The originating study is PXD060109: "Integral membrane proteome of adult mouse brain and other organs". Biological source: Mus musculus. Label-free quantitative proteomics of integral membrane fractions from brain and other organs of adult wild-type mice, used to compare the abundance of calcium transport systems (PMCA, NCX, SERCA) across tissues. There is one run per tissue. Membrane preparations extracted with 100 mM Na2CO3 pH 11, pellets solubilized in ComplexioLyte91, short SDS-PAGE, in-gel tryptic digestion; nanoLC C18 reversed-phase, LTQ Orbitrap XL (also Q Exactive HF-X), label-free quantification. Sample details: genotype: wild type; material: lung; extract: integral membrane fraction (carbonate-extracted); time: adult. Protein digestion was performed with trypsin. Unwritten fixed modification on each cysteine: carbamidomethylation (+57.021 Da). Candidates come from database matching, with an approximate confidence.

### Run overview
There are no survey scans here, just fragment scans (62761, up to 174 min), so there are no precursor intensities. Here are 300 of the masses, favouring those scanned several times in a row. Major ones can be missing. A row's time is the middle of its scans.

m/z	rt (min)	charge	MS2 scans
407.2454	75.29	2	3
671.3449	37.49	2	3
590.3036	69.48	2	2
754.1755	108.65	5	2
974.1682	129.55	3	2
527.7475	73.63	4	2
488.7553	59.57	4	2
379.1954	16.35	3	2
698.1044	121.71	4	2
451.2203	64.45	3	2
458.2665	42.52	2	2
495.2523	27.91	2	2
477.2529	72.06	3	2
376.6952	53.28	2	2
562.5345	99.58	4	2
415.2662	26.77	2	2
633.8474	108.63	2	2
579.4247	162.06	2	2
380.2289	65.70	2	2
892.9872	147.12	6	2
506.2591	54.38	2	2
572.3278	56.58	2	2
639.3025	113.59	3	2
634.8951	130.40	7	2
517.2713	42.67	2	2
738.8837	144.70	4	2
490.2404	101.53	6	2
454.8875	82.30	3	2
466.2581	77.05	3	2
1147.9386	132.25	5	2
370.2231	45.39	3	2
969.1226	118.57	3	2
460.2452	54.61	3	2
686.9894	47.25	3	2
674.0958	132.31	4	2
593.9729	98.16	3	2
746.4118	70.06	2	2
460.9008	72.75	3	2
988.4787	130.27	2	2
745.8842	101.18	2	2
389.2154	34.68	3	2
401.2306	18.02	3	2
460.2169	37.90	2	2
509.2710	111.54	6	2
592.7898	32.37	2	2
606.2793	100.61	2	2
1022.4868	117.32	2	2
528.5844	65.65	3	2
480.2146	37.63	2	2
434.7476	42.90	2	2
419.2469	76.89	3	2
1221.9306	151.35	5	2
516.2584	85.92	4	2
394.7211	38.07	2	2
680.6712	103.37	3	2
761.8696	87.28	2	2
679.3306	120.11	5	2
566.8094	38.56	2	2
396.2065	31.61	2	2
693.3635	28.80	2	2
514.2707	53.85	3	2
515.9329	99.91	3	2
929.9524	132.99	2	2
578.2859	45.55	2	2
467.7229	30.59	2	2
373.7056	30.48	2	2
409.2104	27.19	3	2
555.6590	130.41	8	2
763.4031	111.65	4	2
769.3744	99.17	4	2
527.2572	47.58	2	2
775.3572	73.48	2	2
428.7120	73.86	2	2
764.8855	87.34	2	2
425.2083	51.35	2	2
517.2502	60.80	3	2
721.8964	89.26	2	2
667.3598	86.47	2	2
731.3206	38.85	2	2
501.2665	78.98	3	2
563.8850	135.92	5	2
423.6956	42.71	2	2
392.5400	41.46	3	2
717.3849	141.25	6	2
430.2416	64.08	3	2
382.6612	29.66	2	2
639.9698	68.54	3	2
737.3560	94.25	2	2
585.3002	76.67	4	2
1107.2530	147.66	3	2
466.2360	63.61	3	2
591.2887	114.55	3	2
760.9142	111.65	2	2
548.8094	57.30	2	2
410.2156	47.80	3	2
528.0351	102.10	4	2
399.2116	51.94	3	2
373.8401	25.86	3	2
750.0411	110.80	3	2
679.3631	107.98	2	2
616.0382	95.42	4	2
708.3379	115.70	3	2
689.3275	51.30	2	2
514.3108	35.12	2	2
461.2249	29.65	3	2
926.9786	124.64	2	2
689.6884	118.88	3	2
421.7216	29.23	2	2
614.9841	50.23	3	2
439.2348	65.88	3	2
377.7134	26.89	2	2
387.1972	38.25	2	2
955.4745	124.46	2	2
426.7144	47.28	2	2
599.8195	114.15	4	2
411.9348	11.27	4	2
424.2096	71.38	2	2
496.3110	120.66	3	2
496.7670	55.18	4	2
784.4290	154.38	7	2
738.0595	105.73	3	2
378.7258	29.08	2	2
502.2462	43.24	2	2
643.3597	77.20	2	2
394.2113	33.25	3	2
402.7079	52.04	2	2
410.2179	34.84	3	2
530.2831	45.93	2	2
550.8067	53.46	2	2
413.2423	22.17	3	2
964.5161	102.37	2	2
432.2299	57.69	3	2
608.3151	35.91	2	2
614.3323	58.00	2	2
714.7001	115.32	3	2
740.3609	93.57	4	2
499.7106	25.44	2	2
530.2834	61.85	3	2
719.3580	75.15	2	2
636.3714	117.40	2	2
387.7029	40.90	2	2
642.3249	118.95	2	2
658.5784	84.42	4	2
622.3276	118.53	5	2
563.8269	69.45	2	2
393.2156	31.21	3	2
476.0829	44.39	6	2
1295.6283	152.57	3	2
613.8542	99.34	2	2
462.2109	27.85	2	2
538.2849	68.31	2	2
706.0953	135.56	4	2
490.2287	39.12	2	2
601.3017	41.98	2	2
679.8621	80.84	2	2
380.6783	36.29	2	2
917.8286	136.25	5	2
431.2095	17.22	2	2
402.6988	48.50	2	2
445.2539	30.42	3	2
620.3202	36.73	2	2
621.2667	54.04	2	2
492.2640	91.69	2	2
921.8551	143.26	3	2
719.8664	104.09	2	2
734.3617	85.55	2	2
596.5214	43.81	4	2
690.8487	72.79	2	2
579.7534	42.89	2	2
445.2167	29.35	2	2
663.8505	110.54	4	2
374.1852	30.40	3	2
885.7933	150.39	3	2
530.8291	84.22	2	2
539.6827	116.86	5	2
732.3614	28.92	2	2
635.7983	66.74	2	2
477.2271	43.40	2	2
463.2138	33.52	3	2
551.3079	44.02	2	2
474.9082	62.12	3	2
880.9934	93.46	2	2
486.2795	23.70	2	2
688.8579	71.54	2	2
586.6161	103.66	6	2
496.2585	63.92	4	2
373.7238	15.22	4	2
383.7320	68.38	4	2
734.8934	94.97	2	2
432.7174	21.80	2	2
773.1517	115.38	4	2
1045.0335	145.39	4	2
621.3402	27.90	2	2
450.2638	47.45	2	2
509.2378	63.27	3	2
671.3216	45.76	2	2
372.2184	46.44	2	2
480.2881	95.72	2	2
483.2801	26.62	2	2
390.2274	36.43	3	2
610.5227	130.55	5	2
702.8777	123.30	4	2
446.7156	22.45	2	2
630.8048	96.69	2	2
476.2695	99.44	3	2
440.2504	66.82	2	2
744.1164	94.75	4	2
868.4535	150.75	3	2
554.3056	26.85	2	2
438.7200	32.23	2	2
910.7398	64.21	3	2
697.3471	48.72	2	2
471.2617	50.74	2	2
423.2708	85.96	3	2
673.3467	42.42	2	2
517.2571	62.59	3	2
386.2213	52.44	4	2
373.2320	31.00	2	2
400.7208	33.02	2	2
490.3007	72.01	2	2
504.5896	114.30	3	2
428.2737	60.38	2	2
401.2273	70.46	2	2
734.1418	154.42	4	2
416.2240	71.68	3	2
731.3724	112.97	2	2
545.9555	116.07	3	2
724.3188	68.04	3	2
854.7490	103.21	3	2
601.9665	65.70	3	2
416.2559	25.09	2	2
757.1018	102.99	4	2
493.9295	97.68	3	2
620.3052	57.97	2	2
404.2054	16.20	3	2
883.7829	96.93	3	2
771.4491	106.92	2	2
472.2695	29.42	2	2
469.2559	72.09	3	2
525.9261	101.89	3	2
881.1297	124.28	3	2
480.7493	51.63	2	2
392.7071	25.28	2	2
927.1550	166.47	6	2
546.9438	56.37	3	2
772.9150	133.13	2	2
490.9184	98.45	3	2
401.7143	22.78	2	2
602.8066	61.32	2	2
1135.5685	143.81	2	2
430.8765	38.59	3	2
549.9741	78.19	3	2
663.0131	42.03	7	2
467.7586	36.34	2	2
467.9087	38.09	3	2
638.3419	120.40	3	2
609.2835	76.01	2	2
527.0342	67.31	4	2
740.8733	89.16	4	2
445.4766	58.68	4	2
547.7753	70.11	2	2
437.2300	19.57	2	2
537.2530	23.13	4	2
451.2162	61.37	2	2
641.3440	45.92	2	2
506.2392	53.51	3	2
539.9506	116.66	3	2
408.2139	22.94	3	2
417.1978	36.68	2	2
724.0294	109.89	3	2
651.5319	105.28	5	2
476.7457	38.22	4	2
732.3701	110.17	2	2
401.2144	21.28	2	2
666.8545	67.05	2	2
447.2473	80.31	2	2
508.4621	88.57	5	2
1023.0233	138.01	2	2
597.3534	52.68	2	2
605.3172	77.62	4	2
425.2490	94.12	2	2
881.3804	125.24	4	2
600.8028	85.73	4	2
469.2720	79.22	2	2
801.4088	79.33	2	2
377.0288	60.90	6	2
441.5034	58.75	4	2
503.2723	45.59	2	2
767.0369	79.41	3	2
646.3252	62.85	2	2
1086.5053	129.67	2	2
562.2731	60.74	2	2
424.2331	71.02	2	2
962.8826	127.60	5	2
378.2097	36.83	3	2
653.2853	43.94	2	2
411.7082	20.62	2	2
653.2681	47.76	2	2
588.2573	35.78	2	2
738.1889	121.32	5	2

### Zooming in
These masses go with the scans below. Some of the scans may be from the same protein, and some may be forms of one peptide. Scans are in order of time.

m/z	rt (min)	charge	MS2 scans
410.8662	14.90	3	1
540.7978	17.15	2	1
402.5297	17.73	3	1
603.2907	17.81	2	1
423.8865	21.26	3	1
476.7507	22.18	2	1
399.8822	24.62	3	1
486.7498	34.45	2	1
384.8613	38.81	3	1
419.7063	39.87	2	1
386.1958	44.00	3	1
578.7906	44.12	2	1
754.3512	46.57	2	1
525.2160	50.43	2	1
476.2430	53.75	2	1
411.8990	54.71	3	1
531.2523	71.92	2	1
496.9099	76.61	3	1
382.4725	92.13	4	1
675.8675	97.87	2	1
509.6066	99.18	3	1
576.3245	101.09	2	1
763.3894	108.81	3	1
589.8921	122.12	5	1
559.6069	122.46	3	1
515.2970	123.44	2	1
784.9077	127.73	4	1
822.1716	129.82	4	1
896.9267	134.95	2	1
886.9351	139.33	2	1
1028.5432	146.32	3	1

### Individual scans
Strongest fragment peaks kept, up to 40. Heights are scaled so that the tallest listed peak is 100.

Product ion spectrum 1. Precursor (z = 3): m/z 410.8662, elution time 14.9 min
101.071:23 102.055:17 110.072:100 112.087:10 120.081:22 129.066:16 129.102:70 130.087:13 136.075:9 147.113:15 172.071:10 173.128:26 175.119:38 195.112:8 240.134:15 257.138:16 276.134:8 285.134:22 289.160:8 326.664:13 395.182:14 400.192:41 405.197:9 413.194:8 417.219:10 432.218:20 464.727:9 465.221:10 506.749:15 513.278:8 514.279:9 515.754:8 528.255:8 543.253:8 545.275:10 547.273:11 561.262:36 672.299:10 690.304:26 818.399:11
Explained peaks: y1 175.119; y3 432.218; y4 561.262; y5 690.304; y6 818.399; y8++ 547.273; b2 285.134; b3 413.194; b6++ 400.192; y4-H2O 543.253; y5-H2O 672.299; y7-H2O++ 464.727; y7-NH3++ 465.221; b3-H2O 395.182; b5-H2O++ 326.664; a2 257.138; precursor-NH3+++ 405.197; int. FQ 276.134; imm. Q 101.071; imm. E 102.055; imm. H 110.072; imm. R-NH3 112.087; imm. F 120.081
Candidates:
1. HFQKEEQER (confident, 99%)
From: MAP7 domain-containing protein 1 (Map7d1, A2AJI0) (or a close relative)

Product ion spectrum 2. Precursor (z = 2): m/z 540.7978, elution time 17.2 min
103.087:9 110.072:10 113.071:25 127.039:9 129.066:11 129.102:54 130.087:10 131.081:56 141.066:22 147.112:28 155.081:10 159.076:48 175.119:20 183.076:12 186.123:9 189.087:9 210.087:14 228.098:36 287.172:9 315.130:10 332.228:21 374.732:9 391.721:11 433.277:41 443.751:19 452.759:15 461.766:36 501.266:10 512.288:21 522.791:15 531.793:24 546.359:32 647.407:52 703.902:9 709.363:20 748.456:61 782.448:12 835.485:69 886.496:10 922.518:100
Explained peaks: y1 147.112; y3 332.228; y4 433.277; y5 546.359; y6 647.407; y7 748.456; y7++ 374.732; y8 835.485; y9 922.518; y9++ 461.766; y10++ 512.288; b2 159.076; y1-H2O 129.102; y1-NH3 130.087; y9-H2O++ 452.759; b2-H2O 141.066; b3-H2O 228.098; b4-H2O 315.130; a2 131.081; precursor-H2O++ 531.793; int. GK 186.123; int. TS 189.087; int. TGK 287.172
Candidates:
1. GTSSTTITGKK (confident, 99%)
From: Plasminogen (Plg, P20918)

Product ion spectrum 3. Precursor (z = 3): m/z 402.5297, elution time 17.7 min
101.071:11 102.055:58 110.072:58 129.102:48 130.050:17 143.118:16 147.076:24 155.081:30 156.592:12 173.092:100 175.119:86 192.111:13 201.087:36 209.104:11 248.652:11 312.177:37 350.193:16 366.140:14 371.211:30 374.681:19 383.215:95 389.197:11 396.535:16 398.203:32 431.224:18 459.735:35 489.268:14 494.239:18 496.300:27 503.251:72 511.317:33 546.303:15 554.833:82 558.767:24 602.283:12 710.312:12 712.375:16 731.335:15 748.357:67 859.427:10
Explained peaks: y1 147.076; y4 546.303; y6 748.357; y6++ 374.681; y7++ 431.224; y8++ 459.735; y9++ 503.251; b2 201.087; y1-NH3 130.050; y6-NH3 731.335; y10-H2O++ 558.767; a2 173.092; imm. Q 101.071; imm. E 102.055
Candidates:
1. AESGLSDRKDQ (confident, 99%)
From: Protein THEM6 (Them6, Q80ZW2)

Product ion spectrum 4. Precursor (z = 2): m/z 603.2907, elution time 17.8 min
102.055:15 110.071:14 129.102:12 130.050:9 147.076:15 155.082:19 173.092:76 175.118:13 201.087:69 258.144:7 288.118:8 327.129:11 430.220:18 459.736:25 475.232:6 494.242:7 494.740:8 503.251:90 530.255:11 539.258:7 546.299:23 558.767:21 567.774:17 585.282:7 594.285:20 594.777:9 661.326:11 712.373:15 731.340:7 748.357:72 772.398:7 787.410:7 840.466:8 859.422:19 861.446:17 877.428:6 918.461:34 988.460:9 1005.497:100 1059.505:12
Same neutral mass as scan 3, in a different charge state and at about the same time. Shared peaks include scan 3's b2, y1, y4, y6, y8++ and y9++.
Explained peaks: y1 147.076; y4 546.299; y5 661.326; y6 748.357; y7 861.446; y8 918.461; y8++ 459.736; y9 1005.497; y9++ 503.251; y10++ 567.774; b2 201.087; b3 288.118; b10 1059.505; b10++ 530.255; y1-NH3 130.050; y9-NH3 988.460; y9-H2O++ 494.242; y9-NH3++ 494.740; y10-H2O++ 558.767; b4-H2O 327.129; a2 173.092; precursor-H2O++ 594.285; precursor-NH3++ 594.777; int. SGL 258.144; imm. E 102.055
Candidates:
1. AESGLSDRKDQ (confident, 99%)
From: Protein THEM6 (Them6, Q80ZW2)

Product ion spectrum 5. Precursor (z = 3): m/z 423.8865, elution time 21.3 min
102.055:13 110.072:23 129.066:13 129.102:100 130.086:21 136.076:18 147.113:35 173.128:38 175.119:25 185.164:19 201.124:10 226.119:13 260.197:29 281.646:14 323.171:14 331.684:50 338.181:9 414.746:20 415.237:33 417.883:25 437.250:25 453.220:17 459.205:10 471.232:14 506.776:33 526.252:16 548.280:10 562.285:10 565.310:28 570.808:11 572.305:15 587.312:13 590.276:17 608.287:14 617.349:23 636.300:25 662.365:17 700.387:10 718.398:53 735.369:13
Explained peaks: y1 175.119; y2 338.181; y3 437.250; y4 565.310; y5 662.365; y5++ 331.684; y8++ 506.776; y9++ 570.808; b4 471.232; b5 608.287; y5-NH3++ 323.171; y9-NH3++ 562.285; b4-H2O 453.220; b5-H2O 590.276; a1 102.055; precursor-H2O+++ 417.883; int. PQ 226.119; imm. H 110.072; imm. Y 136.076
Candidates:
1. EQGRHPQVYR (confident, 99%)
From: Activin receptor type-1-like (Acvrl1, Q61288)

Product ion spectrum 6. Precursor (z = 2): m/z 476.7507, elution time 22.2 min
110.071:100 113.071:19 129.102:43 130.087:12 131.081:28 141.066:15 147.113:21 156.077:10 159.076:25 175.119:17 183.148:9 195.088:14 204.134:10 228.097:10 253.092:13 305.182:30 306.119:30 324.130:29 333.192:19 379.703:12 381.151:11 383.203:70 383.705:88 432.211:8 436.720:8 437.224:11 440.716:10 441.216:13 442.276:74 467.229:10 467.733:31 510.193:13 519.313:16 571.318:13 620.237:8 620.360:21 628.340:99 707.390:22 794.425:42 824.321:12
Compared with scan 2, this peptide measures about 128.09 Da lighter. Recurring here: scan 2's b2 and y1. Moved by the same mass: that scan's y3 to 204.134 (y2 here), y4 to 305.182 (y3 here), y6 to 519.313 (y5 here), y7 to 620.360 (y6 here), y8 to 707.390 (y7 here).
Explained peaks: y1 147.113; y2 204.134; y3 305.182; y5 519.313; y6 620.360; y7 707.390; y8 794.425; b2 159.076; y1-H2O 129.102; y1-NH3 130.087; b2-H2O 141.066; b3-H2O 228.097; a2 131.081
Candidates:
1. GTSSTTITGK (confident, 99%)
From: Plasminogen (Plg, P20918)
Probably mixed in: ADHGEPIGR (2+), giving y1 175.119; b3 324.130; b4 381.151; y4 442.276; b5 510.193; y5 571.318; y6 628.340

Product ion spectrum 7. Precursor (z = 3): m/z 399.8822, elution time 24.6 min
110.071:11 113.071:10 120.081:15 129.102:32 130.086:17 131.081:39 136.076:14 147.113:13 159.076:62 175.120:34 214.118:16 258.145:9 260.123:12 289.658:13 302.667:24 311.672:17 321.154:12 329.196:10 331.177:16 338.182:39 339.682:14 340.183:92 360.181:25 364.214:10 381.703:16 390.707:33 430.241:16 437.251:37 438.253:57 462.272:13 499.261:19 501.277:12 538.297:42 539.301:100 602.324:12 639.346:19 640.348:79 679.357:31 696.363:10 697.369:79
Explained peaks: y1 175.120; y3 329.196; y4 430.241; y5 501.277; y6 602.324; b5 499.261; b7 697.369; b6-H2O++ 289.658; b7-H2O 679.357; b7-H2O++ 340.183
Candidates:
1. SRGPTPTATGPR (confident, 99%)
From: MAP7 domain-containing protein 1 (Map7d1, A2AJI0)

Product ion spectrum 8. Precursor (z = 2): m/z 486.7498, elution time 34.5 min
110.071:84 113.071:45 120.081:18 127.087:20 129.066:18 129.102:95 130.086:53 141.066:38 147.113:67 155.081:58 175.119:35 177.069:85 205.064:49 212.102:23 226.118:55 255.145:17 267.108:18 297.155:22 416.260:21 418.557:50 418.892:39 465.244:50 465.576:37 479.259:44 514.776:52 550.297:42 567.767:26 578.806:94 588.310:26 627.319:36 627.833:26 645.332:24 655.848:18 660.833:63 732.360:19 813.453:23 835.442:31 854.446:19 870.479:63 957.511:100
Explained peaks: y1 147.113; y7 835.442; y1-H2O 129.102; y1-NH3 130.086; imm. H 110.071
Candidates:
1. HSLSLCQK (fairly confident, 90%)
From: Lymphocyte antigen 75 (Ly75, Q60767)

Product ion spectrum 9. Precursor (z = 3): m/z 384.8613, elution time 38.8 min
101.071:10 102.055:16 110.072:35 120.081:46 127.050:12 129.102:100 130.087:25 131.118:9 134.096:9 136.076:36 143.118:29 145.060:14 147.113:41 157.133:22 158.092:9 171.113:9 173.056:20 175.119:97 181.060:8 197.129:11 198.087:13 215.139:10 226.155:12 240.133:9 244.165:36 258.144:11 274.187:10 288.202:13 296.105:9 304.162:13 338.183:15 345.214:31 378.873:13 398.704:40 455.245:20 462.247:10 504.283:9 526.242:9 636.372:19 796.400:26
Explained peaks: y1 147.113; y3 345.214; y5 636.372; y6 796.400; y6++ 398.704; y7++ 455.245; b2 173.056; y1-H2O 129.102; y1-NH3 130.087; a2 145.060; imm. Y 136.076
Candidates:
1. DGAICYKPTK (fairly confident, 95%)
From: Lymphocyte antigen 75 (Ly75, Q60767)

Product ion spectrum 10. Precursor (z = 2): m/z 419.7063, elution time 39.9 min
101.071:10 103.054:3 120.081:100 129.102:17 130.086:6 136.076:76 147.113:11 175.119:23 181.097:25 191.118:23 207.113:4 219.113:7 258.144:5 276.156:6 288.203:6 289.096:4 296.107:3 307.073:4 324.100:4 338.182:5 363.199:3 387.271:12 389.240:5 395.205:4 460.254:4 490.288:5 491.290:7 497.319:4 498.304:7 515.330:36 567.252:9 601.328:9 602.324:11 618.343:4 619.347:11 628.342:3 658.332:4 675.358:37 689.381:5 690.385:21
Explained peaks: y1 175.119; y2 338.182; y3 395.205; y5 567.252; imm. Y 136.076
Candidates:
1. TGIGN(+0.98)GYR (tentative, 60%)
From: Plasminogen (Plg, P20918), if the peptide is right

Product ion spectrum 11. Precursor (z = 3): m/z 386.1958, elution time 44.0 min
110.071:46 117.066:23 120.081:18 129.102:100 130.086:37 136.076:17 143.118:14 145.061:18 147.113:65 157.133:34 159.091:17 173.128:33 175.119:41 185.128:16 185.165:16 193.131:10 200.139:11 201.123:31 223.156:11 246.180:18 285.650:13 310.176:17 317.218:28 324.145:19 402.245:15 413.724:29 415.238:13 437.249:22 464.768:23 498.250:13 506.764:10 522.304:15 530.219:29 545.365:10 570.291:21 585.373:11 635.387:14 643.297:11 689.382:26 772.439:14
Explained peaks: y1 147.113; y2 246.180; y3 317.218; y7 689.382; y8++ 413.724; y9++ 506.764; b2 145.061; y1-H2O 129.102; y1-NH3 130.086; y9-NH3++ 498.250; a2 117.066; imm. H 110.071; imm. W 159.091
Candidates:
1. GSWHGESVAVK (confident, 99%)
From: Activin receptor type-1-like (Acvrl1, Q61288)

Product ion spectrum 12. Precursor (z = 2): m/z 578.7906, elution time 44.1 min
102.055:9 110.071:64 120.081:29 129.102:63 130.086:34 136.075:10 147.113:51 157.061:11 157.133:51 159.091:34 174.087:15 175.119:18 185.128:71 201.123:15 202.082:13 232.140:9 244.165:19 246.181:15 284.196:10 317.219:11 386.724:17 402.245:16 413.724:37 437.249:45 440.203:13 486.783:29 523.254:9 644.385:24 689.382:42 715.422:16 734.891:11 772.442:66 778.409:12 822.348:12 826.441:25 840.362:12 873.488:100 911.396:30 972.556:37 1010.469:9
The same neutral mass as scan 11, at another charge and at about the same time. Recurring here: that scan's y1, y2, y3, y7 and y8++.
Explained peaks: y1 147.113; y2 246.181; y3 317.219; y7 689.382; y8 826.441; y8++ 413.724; b8 840.362; b9 911.396; b10 1010.469; y1-H2O 129.102; y1-NH3 130.086; b8-H2O 822.348; imm. E 102.055; imm. H 110.071; imm. W 159.091
Candidates:
1. GSWHGESVAVK (confident, 99%)
From: Activin receptor type-1-like (Acvrl1, Q61288)

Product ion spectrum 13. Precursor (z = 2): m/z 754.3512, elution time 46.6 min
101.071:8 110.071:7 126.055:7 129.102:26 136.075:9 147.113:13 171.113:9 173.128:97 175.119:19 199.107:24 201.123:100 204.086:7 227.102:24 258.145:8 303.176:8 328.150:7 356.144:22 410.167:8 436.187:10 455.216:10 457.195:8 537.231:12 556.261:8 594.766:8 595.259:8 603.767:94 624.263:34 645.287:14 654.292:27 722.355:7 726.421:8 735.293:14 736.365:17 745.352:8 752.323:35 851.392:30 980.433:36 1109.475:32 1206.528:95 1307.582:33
Explained peaks: y1 147.113; y3 436.187; y4 537.231; y5 624.263; y6 752.323; y7 851.392; y8 980.433; y9 1109.475; y10 1206.528; y10++ 603.767; y11 1307.582; y11++ 654.292; b2 201.123; y1-H2O 129.102; y2-H2O 258.145; y6-NH3 735.293; y10-H2O++ 594.766; y10-NH3++ 595.259; y11-H2O++ 645.287; a2 173.128; int. TP-CO 171.113; int. TP 199.107; int. PE 227.102; int. TPE 328.150; int. PEE 356.144; int. PEEV 455.216; int. TPEE 457.195; imm. Q 101.071
Candidates:
1. TVTPEEVQSTCEK (confident, 99%)
From: Lymphocyte antigen 75 (Ly75, Q60767)

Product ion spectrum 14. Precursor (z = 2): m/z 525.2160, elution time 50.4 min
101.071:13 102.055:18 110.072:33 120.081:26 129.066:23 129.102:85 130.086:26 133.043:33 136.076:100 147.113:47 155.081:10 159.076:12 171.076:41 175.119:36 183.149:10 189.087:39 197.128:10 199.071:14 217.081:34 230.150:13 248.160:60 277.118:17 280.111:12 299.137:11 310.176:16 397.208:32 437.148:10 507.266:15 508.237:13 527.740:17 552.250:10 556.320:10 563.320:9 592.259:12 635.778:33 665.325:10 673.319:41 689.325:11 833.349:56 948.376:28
Explained peaks: y1 147.113; y2 310.176; y3 397.208; y5 673.319; y6 833.349; y7 948.376; b2 217.081; y1-H2O 129.102; y1-NH3 130.086; y4-H2O 508.237; b2-H2O 199.071; a2 189.087; int. FE 277.118; int. CFE 437.148; imm. E 102.055; imm. F 120.081; imm. C(cam) 133.043; imm. Y 136.076
Candidates:
1. TDCFESYK (confident, 99%)
From: Activin receptor type-1-like (Acvrl1, Q61288)

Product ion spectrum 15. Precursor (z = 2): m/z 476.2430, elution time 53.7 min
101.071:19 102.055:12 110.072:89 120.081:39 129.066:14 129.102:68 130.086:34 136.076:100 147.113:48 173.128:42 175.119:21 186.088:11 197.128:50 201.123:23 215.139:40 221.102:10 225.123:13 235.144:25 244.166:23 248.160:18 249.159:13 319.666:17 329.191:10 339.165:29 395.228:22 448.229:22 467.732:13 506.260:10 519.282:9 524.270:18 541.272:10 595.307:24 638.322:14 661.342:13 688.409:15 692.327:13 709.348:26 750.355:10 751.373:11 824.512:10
Explained peaks: y1 147.113; y2 248.160; y3 395.228; y4 524.270; y5 595.307; y6 709.348; y1-H2O 129.102; y1-NH3 130.086; y4-H2O 506.260; y6-NH3 692.327; b2-H2O 225.123; b3-H2O 339.165; a1 102.055; a2 215.139; precursor-NH3++ 467.732; imm. F 120.081
Candidates:
1. ELNAEFTK (confident, 99%)
From: Chitinase-3-like protein 1 (Chi3l1, Q61362)

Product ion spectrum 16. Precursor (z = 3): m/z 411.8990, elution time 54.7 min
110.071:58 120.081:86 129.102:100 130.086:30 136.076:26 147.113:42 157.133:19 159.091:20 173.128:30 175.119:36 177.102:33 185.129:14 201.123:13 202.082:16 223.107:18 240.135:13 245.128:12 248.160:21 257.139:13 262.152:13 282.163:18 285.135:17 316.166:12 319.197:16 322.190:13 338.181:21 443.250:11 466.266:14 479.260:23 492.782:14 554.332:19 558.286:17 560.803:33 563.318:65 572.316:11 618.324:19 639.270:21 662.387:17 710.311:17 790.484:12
Explained peaks: y1 147.113; y2 248.160; y3 319.197; y4 466.266; y5 563.318; y5++ 282.163; y6 662.387; y7 790.484; y10++ 560.803; b2 201.123; y1-H2O 129.102; y1-NH3 130.086; a2 173.128; int. PFA 316.166; imm. F 120.081
Candidates:
1. LSNEKVPFATK (confident, 99%)
From: Chitinase-3-like protein 1 (Chi3l1, Q61362)

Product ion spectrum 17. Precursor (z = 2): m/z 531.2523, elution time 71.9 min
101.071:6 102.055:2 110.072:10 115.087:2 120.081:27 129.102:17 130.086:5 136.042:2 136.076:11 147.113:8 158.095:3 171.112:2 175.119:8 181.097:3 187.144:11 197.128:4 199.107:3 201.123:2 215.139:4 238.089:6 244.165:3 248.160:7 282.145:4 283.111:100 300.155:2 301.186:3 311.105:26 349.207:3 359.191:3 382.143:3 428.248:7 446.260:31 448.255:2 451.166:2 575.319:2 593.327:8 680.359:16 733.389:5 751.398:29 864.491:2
Explained peaks: none made
Candidates: unknown

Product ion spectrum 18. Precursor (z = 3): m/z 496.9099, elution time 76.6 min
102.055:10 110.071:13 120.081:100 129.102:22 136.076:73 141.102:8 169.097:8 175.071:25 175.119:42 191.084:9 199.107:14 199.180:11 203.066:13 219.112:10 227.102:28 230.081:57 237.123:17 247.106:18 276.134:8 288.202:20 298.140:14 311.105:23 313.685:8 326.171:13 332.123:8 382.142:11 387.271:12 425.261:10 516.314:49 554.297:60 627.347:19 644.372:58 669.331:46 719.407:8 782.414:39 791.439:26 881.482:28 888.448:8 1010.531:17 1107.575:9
Explained peaks: y1 175.119; y2 288.202; y3 425.261; y5 669.331; y6 782.414; y7 881.482; y8 1010.531; y9 1107.575; b2 311.105; b3 382.142; b2-CH4SO 247.106; int. AP-CO 141.102; int. AP 169.097; int. PE-CO 199.107; int. PE 227.102; int. APE 298.140; int. PEV 326.171; imm. E 102.055; imm. H 110.071; imm. Y 136.076
Candidates:
1. YM(+15.99)APEVLDEHIR (confident, 99%)
From: Activin receptor type-1-like (Acvrl1, Q61288)
Probably mixed in: DSFQEVLR (2+), giving b2 203.066; y3 387.271; y4 516.314; y5 644.372; y6 791.439

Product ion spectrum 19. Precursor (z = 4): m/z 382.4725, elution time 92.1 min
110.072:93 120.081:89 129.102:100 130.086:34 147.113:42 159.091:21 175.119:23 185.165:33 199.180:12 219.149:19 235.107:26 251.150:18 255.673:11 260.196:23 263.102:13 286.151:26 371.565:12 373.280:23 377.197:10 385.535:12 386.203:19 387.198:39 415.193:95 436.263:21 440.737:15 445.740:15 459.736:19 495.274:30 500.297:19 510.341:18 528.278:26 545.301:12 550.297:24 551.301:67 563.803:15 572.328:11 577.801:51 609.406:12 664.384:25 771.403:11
Explained peaks: y1 147.113; y2 260.196; y3 373.280; y4 510.341; y4++ 255.673; y5 609.406; y9+++ 371.565; b2 286.151; b3 415.193; b4 528.278; b6 771.403; b6++ 386.203; b7++ 459.736; b9++ 577.801; b9+++ 385.535; y1-H2O 129.102; y1-NH3 130.086; b6-H2O++ 377.197; a3 387.198; int. DF-CO 235.107; int. HL 251.150; int. DF 263.102; imm. H 110.072; imm. F 120.081
Candidates:
1. REEIKDFVHLLK (confident, 99%)
From: Lymphocyte antigen 75 (Ly75, Q60767)

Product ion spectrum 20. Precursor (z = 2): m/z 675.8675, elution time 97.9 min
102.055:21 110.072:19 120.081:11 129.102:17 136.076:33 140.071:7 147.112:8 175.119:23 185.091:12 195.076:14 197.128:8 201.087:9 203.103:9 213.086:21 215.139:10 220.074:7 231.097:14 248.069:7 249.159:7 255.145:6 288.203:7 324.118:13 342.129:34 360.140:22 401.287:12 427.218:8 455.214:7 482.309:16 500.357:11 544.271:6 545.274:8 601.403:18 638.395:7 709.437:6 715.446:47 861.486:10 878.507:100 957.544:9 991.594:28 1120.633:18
Explained peaks: y1 175.119; y2 288.203; y3 401.287; y4 500.357; y5 601.403; y6 715.446; y7 878.507; y8 991.594; y9 1120.633; b2 231.097; b3 360.140; y7-NH3 861.486; b2-H2O 213.086; b3-H2O 342.129; b4-H2O 455.214; a1 102.055; a2 203.103; imm. Y 136.076
Candidates:
1. ETEIYNTVLLR (confident, 99%)
From: Activin receptor type-1-like (Acvrl1, Q61288)

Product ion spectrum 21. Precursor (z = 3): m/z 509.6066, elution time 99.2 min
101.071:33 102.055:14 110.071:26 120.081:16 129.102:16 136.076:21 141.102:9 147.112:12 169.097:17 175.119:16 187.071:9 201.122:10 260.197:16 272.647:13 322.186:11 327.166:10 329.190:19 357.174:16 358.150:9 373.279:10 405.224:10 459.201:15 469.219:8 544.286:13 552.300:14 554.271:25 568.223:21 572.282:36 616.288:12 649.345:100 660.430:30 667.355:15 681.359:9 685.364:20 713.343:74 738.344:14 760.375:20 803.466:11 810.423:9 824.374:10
Explained peaks: y1 147.112; y2 260.197; y3 373.279; y6 660.430; b7 738.344; y1-H2O 129.102; a2 201.122; imm. E 102.055; imm. H 110.071
Candidates:
1. DLHSDLGESSLILK (fairly confident, 90%)
From: Activin receptor type-1-like (Acvrl1, Q61288)
Probably mixed in: YGHTLIQPFM(+15.99)FR (3+), giving y1 175.119; y2 322.186; b3 358.150; b4 459.201; y3 469.219; b5 572.282; y4 616.288; b6 685.364; y5 713.343

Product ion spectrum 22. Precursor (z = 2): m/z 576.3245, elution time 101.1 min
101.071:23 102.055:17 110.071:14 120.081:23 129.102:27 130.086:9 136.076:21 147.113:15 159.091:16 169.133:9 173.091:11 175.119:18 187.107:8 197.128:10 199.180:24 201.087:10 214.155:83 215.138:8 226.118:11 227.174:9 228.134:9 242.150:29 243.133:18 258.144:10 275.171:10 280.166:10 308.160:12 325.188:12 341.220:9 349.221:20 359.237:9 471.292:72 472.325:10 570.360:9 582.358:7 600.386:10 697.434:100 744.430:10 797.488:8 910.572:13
Explained peaks: y1 175.119; y3 359.237; y4 472.325; y5 600.386; y6 697.434; y6++ 349.221; b3-H2O 308.160; imm. Q 101.071; imm. E 102.055
Candidates:
1. (-17.03)-QTLEPQLALR (confident, 99%)
From: Activin receptor type-1-like (Acvrl1, Q61288)

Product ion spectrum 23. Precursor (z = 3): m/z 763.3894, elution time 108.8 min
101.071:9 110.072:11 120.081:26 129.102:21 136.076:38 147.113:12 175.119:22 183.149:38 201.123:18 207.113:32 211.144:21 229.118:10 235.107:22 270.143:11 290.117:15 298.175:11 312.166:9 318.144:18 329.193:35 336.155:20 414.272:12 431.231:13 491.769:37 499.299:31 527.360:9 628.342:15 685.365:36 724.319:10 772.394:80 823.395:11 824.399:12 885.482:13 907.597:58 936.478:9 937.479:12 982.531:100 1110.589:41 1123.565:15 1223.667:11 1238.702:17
Explained peaks: y1 175.119; y3 329.193; y5 499.299; y6 628.342; y7 685.365; y8 772.394; y9 885.482; y10 982.531; y10++ 491.769; y12 1110.589; y13 1223.667; b2 235.107; b3 336.155; y3-NH3 312.166; b3-H2O 318.144; b4-H2O 431.231; a2 207.113; int. PI-CO 183.149; int. IS 201.123; int. PI 211.144; int. PIS 298.175; imm. Q 101.071; imm. F 120.081
Candidates:
1. SFTLASSENQLGAPISGEGLPGR (confident, 99%)
From: Chitinase-3-like protein 1 (Chi3l1, Q61362)

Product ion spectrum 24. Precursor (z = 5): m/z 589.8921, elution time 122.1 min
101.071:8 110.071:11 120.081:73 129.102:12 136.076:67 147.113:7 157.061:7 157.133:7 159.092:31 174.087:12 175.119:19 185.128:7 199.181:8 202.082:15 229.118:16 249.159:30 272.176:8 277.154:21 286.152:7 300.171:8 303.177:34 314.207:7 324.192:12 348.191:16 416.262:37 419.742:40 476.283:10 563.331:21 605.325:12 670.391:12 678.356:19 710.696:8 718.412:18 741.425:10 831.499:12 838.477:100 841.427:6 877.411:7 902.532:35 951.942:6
Explained peaks: y1 175.119; y2 303.177; y3 416.262; y4 563.331; y5 678.356; y6 841.427; y15++ 951.942; b2 202.082; y2-NH3 286.152; a2 174.087; int. LW-CO 272.176; int. LW 300.171; imm. Q 101.071; imm. H 110.071; imm. F 120.081; imm. Y 136.076; imm. W 159.092
Candidates:
1. NSSTQLWLITHYHEHGSLYDFLQR (fairly confident, 90%)
From: Activin receptor type-1-like (Acvrl1, Q61288)
Probably mixed in: YLALLETLSR (2+), giving b2 277.154; b3 348.191; y4 476.283; y5 605.325; y6 718.412; y8 902.532

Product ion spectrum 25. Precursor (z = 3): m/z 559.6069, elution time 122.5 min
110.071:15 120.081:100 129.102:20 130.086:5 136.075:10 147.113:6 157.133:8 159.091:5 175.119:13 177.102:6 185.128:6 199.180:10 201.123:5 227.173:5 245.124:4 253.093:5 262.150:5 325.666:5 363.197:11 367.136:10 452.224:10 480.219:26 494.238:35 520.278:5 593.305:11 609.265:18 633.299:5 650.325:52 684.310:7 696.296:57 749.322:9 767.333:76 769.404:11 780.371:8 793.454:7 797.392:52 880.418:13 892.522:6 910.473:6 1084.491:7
Explained peaks: y1 175.119; y2 262.150; y3 363.197; y4 494.238; y5 609.265; y6 696.296; y7 767.333; y8 880.418; b2 253.093; b3 367.136; b4 480.219; b5 593.305; b6 650.325; b6++ 325.666; b7 797.392; b8 910.473; y2-NH3 245.124; y7-H2O 749.322; b6-NH3 633.299; b7-NH3 780.371; a4 452.224; int. IA-CO 157.133; int. IA 185.128; int. IL-CO 199.180; int. IL 227.173; imm. H 110.071; imm. F 120.081
Candidates:
1. HDNILGFIASDMTSR (confident, 99%)
From: Activin receptor type-1-like (Acvrl1, Q61288)

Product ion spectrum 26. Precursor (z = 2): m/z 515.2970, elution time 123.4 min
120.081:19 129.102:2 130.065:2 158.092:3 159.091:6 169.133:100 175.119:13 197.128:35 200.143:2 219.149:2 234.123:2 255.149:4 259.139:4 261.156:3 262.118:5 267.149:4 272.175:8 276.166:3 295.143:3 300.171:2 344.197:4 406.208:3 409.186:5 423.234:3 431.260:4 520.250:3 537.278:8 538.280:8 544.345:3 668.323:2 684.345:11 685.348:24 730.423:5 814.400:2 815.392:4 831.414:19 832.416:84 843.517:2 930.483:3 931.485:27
Explained peaks: y2 261.156; y4 431.260; y5 544.345; y6 730.423; y7 843.517; b2 300.171; y1-H2O 129.102; a2 272.175; imm. W 159.091
Candidates:
1. WLWIGLNK (fairly confident, 90%)
From: Lymphocyte antigen 75 (Ly75, Q60767)

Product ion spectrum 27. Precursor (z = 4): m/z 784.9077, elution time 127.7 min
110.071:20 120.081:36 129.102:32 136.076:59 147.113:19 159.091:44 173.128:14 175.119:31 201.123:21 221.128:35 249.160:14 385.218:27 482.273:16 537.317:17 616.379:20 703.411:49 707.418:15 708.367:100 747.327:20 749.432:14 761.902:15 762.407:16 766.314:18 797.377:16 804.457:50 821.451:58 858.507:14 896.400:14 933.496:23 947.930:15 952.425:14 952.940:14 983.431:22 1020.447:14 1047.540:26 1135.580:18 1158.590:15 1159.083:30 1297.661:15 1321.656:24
Explained peaks: y1 175.119; y5 616.379; y6 703.411; y7 804.457; y8 933.496; y19++ 1158.590; b3 385.218; b4 482.273; b6 708.367; b7 821.451; b9 1047.540; b2-NH3++ 120.081; b13-H2O++ 761.902; b13-NH3++ 762.407; int. IS-CO 173.128; int. IS 201.123; imm. H 110.071; imm. Y 136.076; imm. W 159.091; y19++ iso1 1159.083
Candidates:
1. RVEPPELPEDLKHWISYNETSSQLLR (fairly confident, 90%)
From: Protein THEM6 (Them6, Q80ZW2)

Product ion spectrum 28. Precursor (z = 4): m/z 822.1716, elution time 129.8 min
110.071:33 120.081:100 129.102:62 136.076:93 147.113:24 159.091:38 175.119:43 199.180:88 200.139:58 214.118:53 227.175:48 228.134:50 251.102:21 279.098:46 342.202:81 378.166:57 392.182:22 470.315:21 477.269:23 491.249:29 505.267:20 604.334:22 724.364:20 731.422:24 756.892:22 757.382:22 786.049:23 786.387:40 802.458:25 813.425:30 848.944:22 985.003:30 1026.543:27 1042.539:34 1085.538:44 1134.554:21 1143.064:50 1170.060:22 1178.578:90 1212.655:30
Explained peaks: y1 175.119; y4 470.315; y6 731.422; y7 802.458; y9 1026.543; y11 1212.655; y13++ 756.892; y14++ 813.425; y15++ 848.944; y18++ 985.003; y20++ 1085.538; y21++ 1143.064; y22++ 1178.578; y22+++ 786.049; b2 227.175; b3 342.202; b4 505.267; b5 604.334; y21-NH3++ 1134.554; y22-NH3++ 1170.060; a2 199.180; a4 477.269; int. NI-CO 200.139; int. VN 214.118; int. NI 228.134; int. YS 251.102; int. DY 279.098; int. DYV 378.166; int. LDY 392.182; int. LDYV 491.249; imm. H 110.071; imm. F 120.081; imm. Y 136.076; y22+++ iso1 786.387
Candidates:
1. LLDYVVNIADSNGNTALHYSVSHANFPVVR (confident, 99%)
From: KN motif and ankyrin repeat domain-containing protein 2 (Kank2, Q8BX02)

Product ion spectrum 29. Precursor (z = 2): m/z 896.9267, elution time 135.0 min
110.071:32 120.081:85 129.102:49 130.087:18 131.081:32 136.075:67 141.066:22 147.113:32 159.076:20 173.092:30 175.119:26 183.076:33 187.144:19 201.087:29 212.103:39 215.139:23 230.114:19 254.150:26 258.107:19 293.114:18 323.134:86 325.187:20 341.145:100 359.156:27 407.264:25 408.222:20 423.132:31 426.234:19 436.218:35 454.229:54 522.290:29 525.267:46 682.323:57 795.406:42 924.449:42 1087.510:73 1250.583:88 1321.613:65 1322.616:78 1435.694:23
Explained peaks: y1 147.113; y3 407.264; y4 522.290; y5 682.323; y6 795.406; y7 924.449; y8 1087.510; y9 1250.583; y10 1321.613; b2 201.087; b3 258.107; b4 359.156; y1-H2O 129.102; y1-NH3 130.087; b2-H2O 183.076; b4-H2O 341.145; b5-H2O 454.229; b6-H2O 525.267; a2 173.092; a3 230.114; int. GT-CO 131.081; int. GT-H2O 141.066; int. GT 159.076; int. TL-CO 187.144; int. TL 215.139; int. YE 293.114; int. CDF 423.132; imm. F 120.081; imm. Y 136.075; y10 iso1 1322.616
Candidates:
1. EAGTLAYYEICDFLK (confident, 99%)
From: Chitinase-3-like protein 1 (Chi3l1, Q61362)

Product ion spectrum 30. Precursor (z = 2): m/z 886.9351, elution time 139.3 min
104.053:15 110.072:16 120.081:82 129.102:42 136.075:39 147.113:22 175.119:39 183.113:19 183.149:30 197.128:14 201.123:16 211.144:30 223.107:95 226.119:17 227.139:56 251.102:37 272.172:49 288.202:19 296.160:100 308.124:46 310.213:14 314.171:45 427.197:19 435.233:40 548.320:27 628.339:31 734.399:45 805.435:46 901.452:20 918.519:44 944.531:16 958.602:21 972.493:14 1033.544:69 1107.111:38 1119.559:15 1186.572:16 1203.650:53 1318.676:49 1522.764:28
Explained peaks: y1 175.119; y2 272.172; y3 435.233; y4 548.320; y5 734.399; y6 805.435; y7 918.519; y8 1033.544; y10 1203.650; y11 1318.676; y13 1522.764; b2 251.102; b3 308.124; a2 223.107; imm. F 120.081; imm. Y 136.075
Candidates:
1. SYGFDGLDLAWLYPR (confident, 99%)
From: Chitinase-3-like protein 1 (Chi3l1, Q61362)
Probably mixed in: DHLPTPGEEPLILMCGPPPMIQFACLPNLER (4+), giving y5 628.339; y7 901.452; y8 972.493; y9 1119.559; b11 1186.572

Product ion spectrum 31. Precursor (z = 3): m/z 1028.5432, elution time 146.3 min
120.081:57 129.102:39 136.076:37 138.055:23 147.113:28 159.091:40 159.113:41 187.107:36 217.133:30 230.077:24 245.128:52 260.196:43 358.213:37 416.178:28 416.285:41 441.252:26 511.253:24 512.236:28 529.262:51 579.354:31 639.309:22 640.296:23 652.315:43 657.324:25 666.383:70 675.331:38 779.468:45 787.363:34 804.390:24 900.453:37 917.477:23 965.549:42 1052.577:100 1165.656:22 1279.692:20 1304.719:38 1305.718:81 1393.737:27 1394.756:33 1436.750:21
Explained peaks: y1 147.113; y2 260.196; y4 416.285; y5 579.354; y6 666.383; y7 779.468; y8 965.549; y9 1052.577; y10 1165.656; y11 1279.692; y12 1393.737; b2 187.107; b4 416.178; b5 529.262; b6 657.324; b7 804.390; b8 917.477; y1-H2O 129.102; b5-H2O 511.253; b5-NH3 512.236; b6-H2O 639.309; b6-NH3 640.296; b7-NH3 787.363; b8-NH3 900.453; a2 159.113; int. PF-CO 217.133; int. DN 230.077; int. PF 245.128; int. FLP 358.213; int. PFLTTD 675.331; imm. F 120.081; imm. Y 136.076; imm. W 159.091
Candidates:
1. SVDNIQFLPFLTTDVNNLSWLSYGVLK (confident, 99%)
From: Sugar transporter SWEET1 (Slc50a1, Q9CXK4)

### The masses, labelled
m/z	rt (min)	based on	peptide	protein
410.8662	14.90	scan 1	HFQKEEQER	Map7d1 (or a close relative)
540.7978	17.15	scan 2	GTSSTTITGKK	Plg
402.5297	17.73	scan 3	AESGLSDRKDQ	Them6
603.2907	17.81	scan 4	AESGLSDRKDQ	Them6
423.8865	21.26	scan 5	EQGRHPQVYR	Acvrl1
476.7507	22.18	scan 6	GTSSTTITGK	Plg
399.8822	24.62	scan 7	SRGPTPTATGPR	Map7d1
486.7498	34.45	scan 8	HSLSLCQK	Ly75
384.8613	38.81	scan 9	DGAICYKPTK	Ly75
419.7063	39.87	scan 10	TGIGN(+0.98)GYR (uncertain)	Plg, if the peptide is right
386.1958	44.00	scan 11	GSWHGESVAVK	Acvrl1
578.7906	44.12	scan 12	GSWHGESVAVK	Acvrl1
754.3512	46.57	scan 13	TVTPEEVQSTCEK	Ly75
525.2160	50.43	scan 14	TDCFESYK	Acvrl1
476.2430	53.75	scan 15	ELNAEFTK	Chi3l1
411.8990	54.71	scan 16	LSNEKVPFATK	Chi3l1
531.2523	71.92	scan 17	unknown	-
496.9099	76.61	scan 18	YM(+15.99)APEVLDEHIR	Acvrl1
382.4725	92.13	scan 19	REEIKDFVHLLK	Ly75
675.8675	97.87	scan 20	ETEIYNTVLLR	Acvrl1
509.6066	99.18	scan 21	DLHSDLGESSLILK	Acvrl1
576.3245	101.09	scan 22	(-17.03)-QTLEPQLALR	Acvrl1
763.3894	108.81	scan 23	SFTLASSENQLGAPISGEGLPGR	Chi3l1
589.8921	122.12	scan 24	NSSTQLWLITHYHEHGSLYDFLQR	Acvrl1
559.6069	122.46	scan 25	HDNILGFIASDMTSR	Acvrl1
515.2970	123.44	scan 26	WLWIGLNK	Ly75
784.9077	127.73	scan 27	RVEPPELPEDLKHWISYNETSSQLLR	Them6
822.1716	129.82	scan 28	LLDYVVNIADSNGNTALHYSVSHANFPVVR	Kank2
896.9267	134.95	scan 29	EAGTLAYYEICDFLK	Chi3l1
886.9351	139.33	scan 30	SYGFDGLDLAWLYPR	Chi3l1
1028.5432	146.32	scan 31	SVDNIQFLPFLTTDVNNLSWLSYGVLK	Slc50a1

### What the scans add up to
- Scans 1 and 7: 2 peptides of MAP7 domain-containing protein 1 (Map7d1, A2AJI0). These scans cover residues 95-106 and 703-711 of its 846 residues. 1 of the peptides could also come from a close relative.
- Scans 2 and 6: 2 peptides of Plasminogen (Plg, P20918). These scans cover residues 387-397 of its 812 residues. Scan 10 may belong here too.
- Scans 3, 4 and 27: 2 peptides of Protein THEM6 (Them6, Q80ZW2). These scans cover residues 171-207 of its 207 residues.
- Scans 5, 11, 12, 14, 18, 20, 21, 22, 24 and 25: 9 peptides of Activin receptor type-1-like (Acvrl1, Q61288). These scans cover residues 57-66, 151-164, 218-228, 241-300 and 374-393 of its 502 residues.
- Scans 8, 9, 13, 19 and 26: 5 peptides of Lymphocyte antigen 75 (Ly75, Q60767). These scans cover residues 691-702, 710-717, 1085-1092, 1268-1280 and 1508-1517 of its 1723 residues.
- Scans 15, 16, 23, 29 and 30: 5 peptides of Chitinase-3-like protein 1 (Chi3l1, Q61362). These scans cover residues 138-152, 165-172, 273-295, 299-313 and 320-330 of its 389 residues.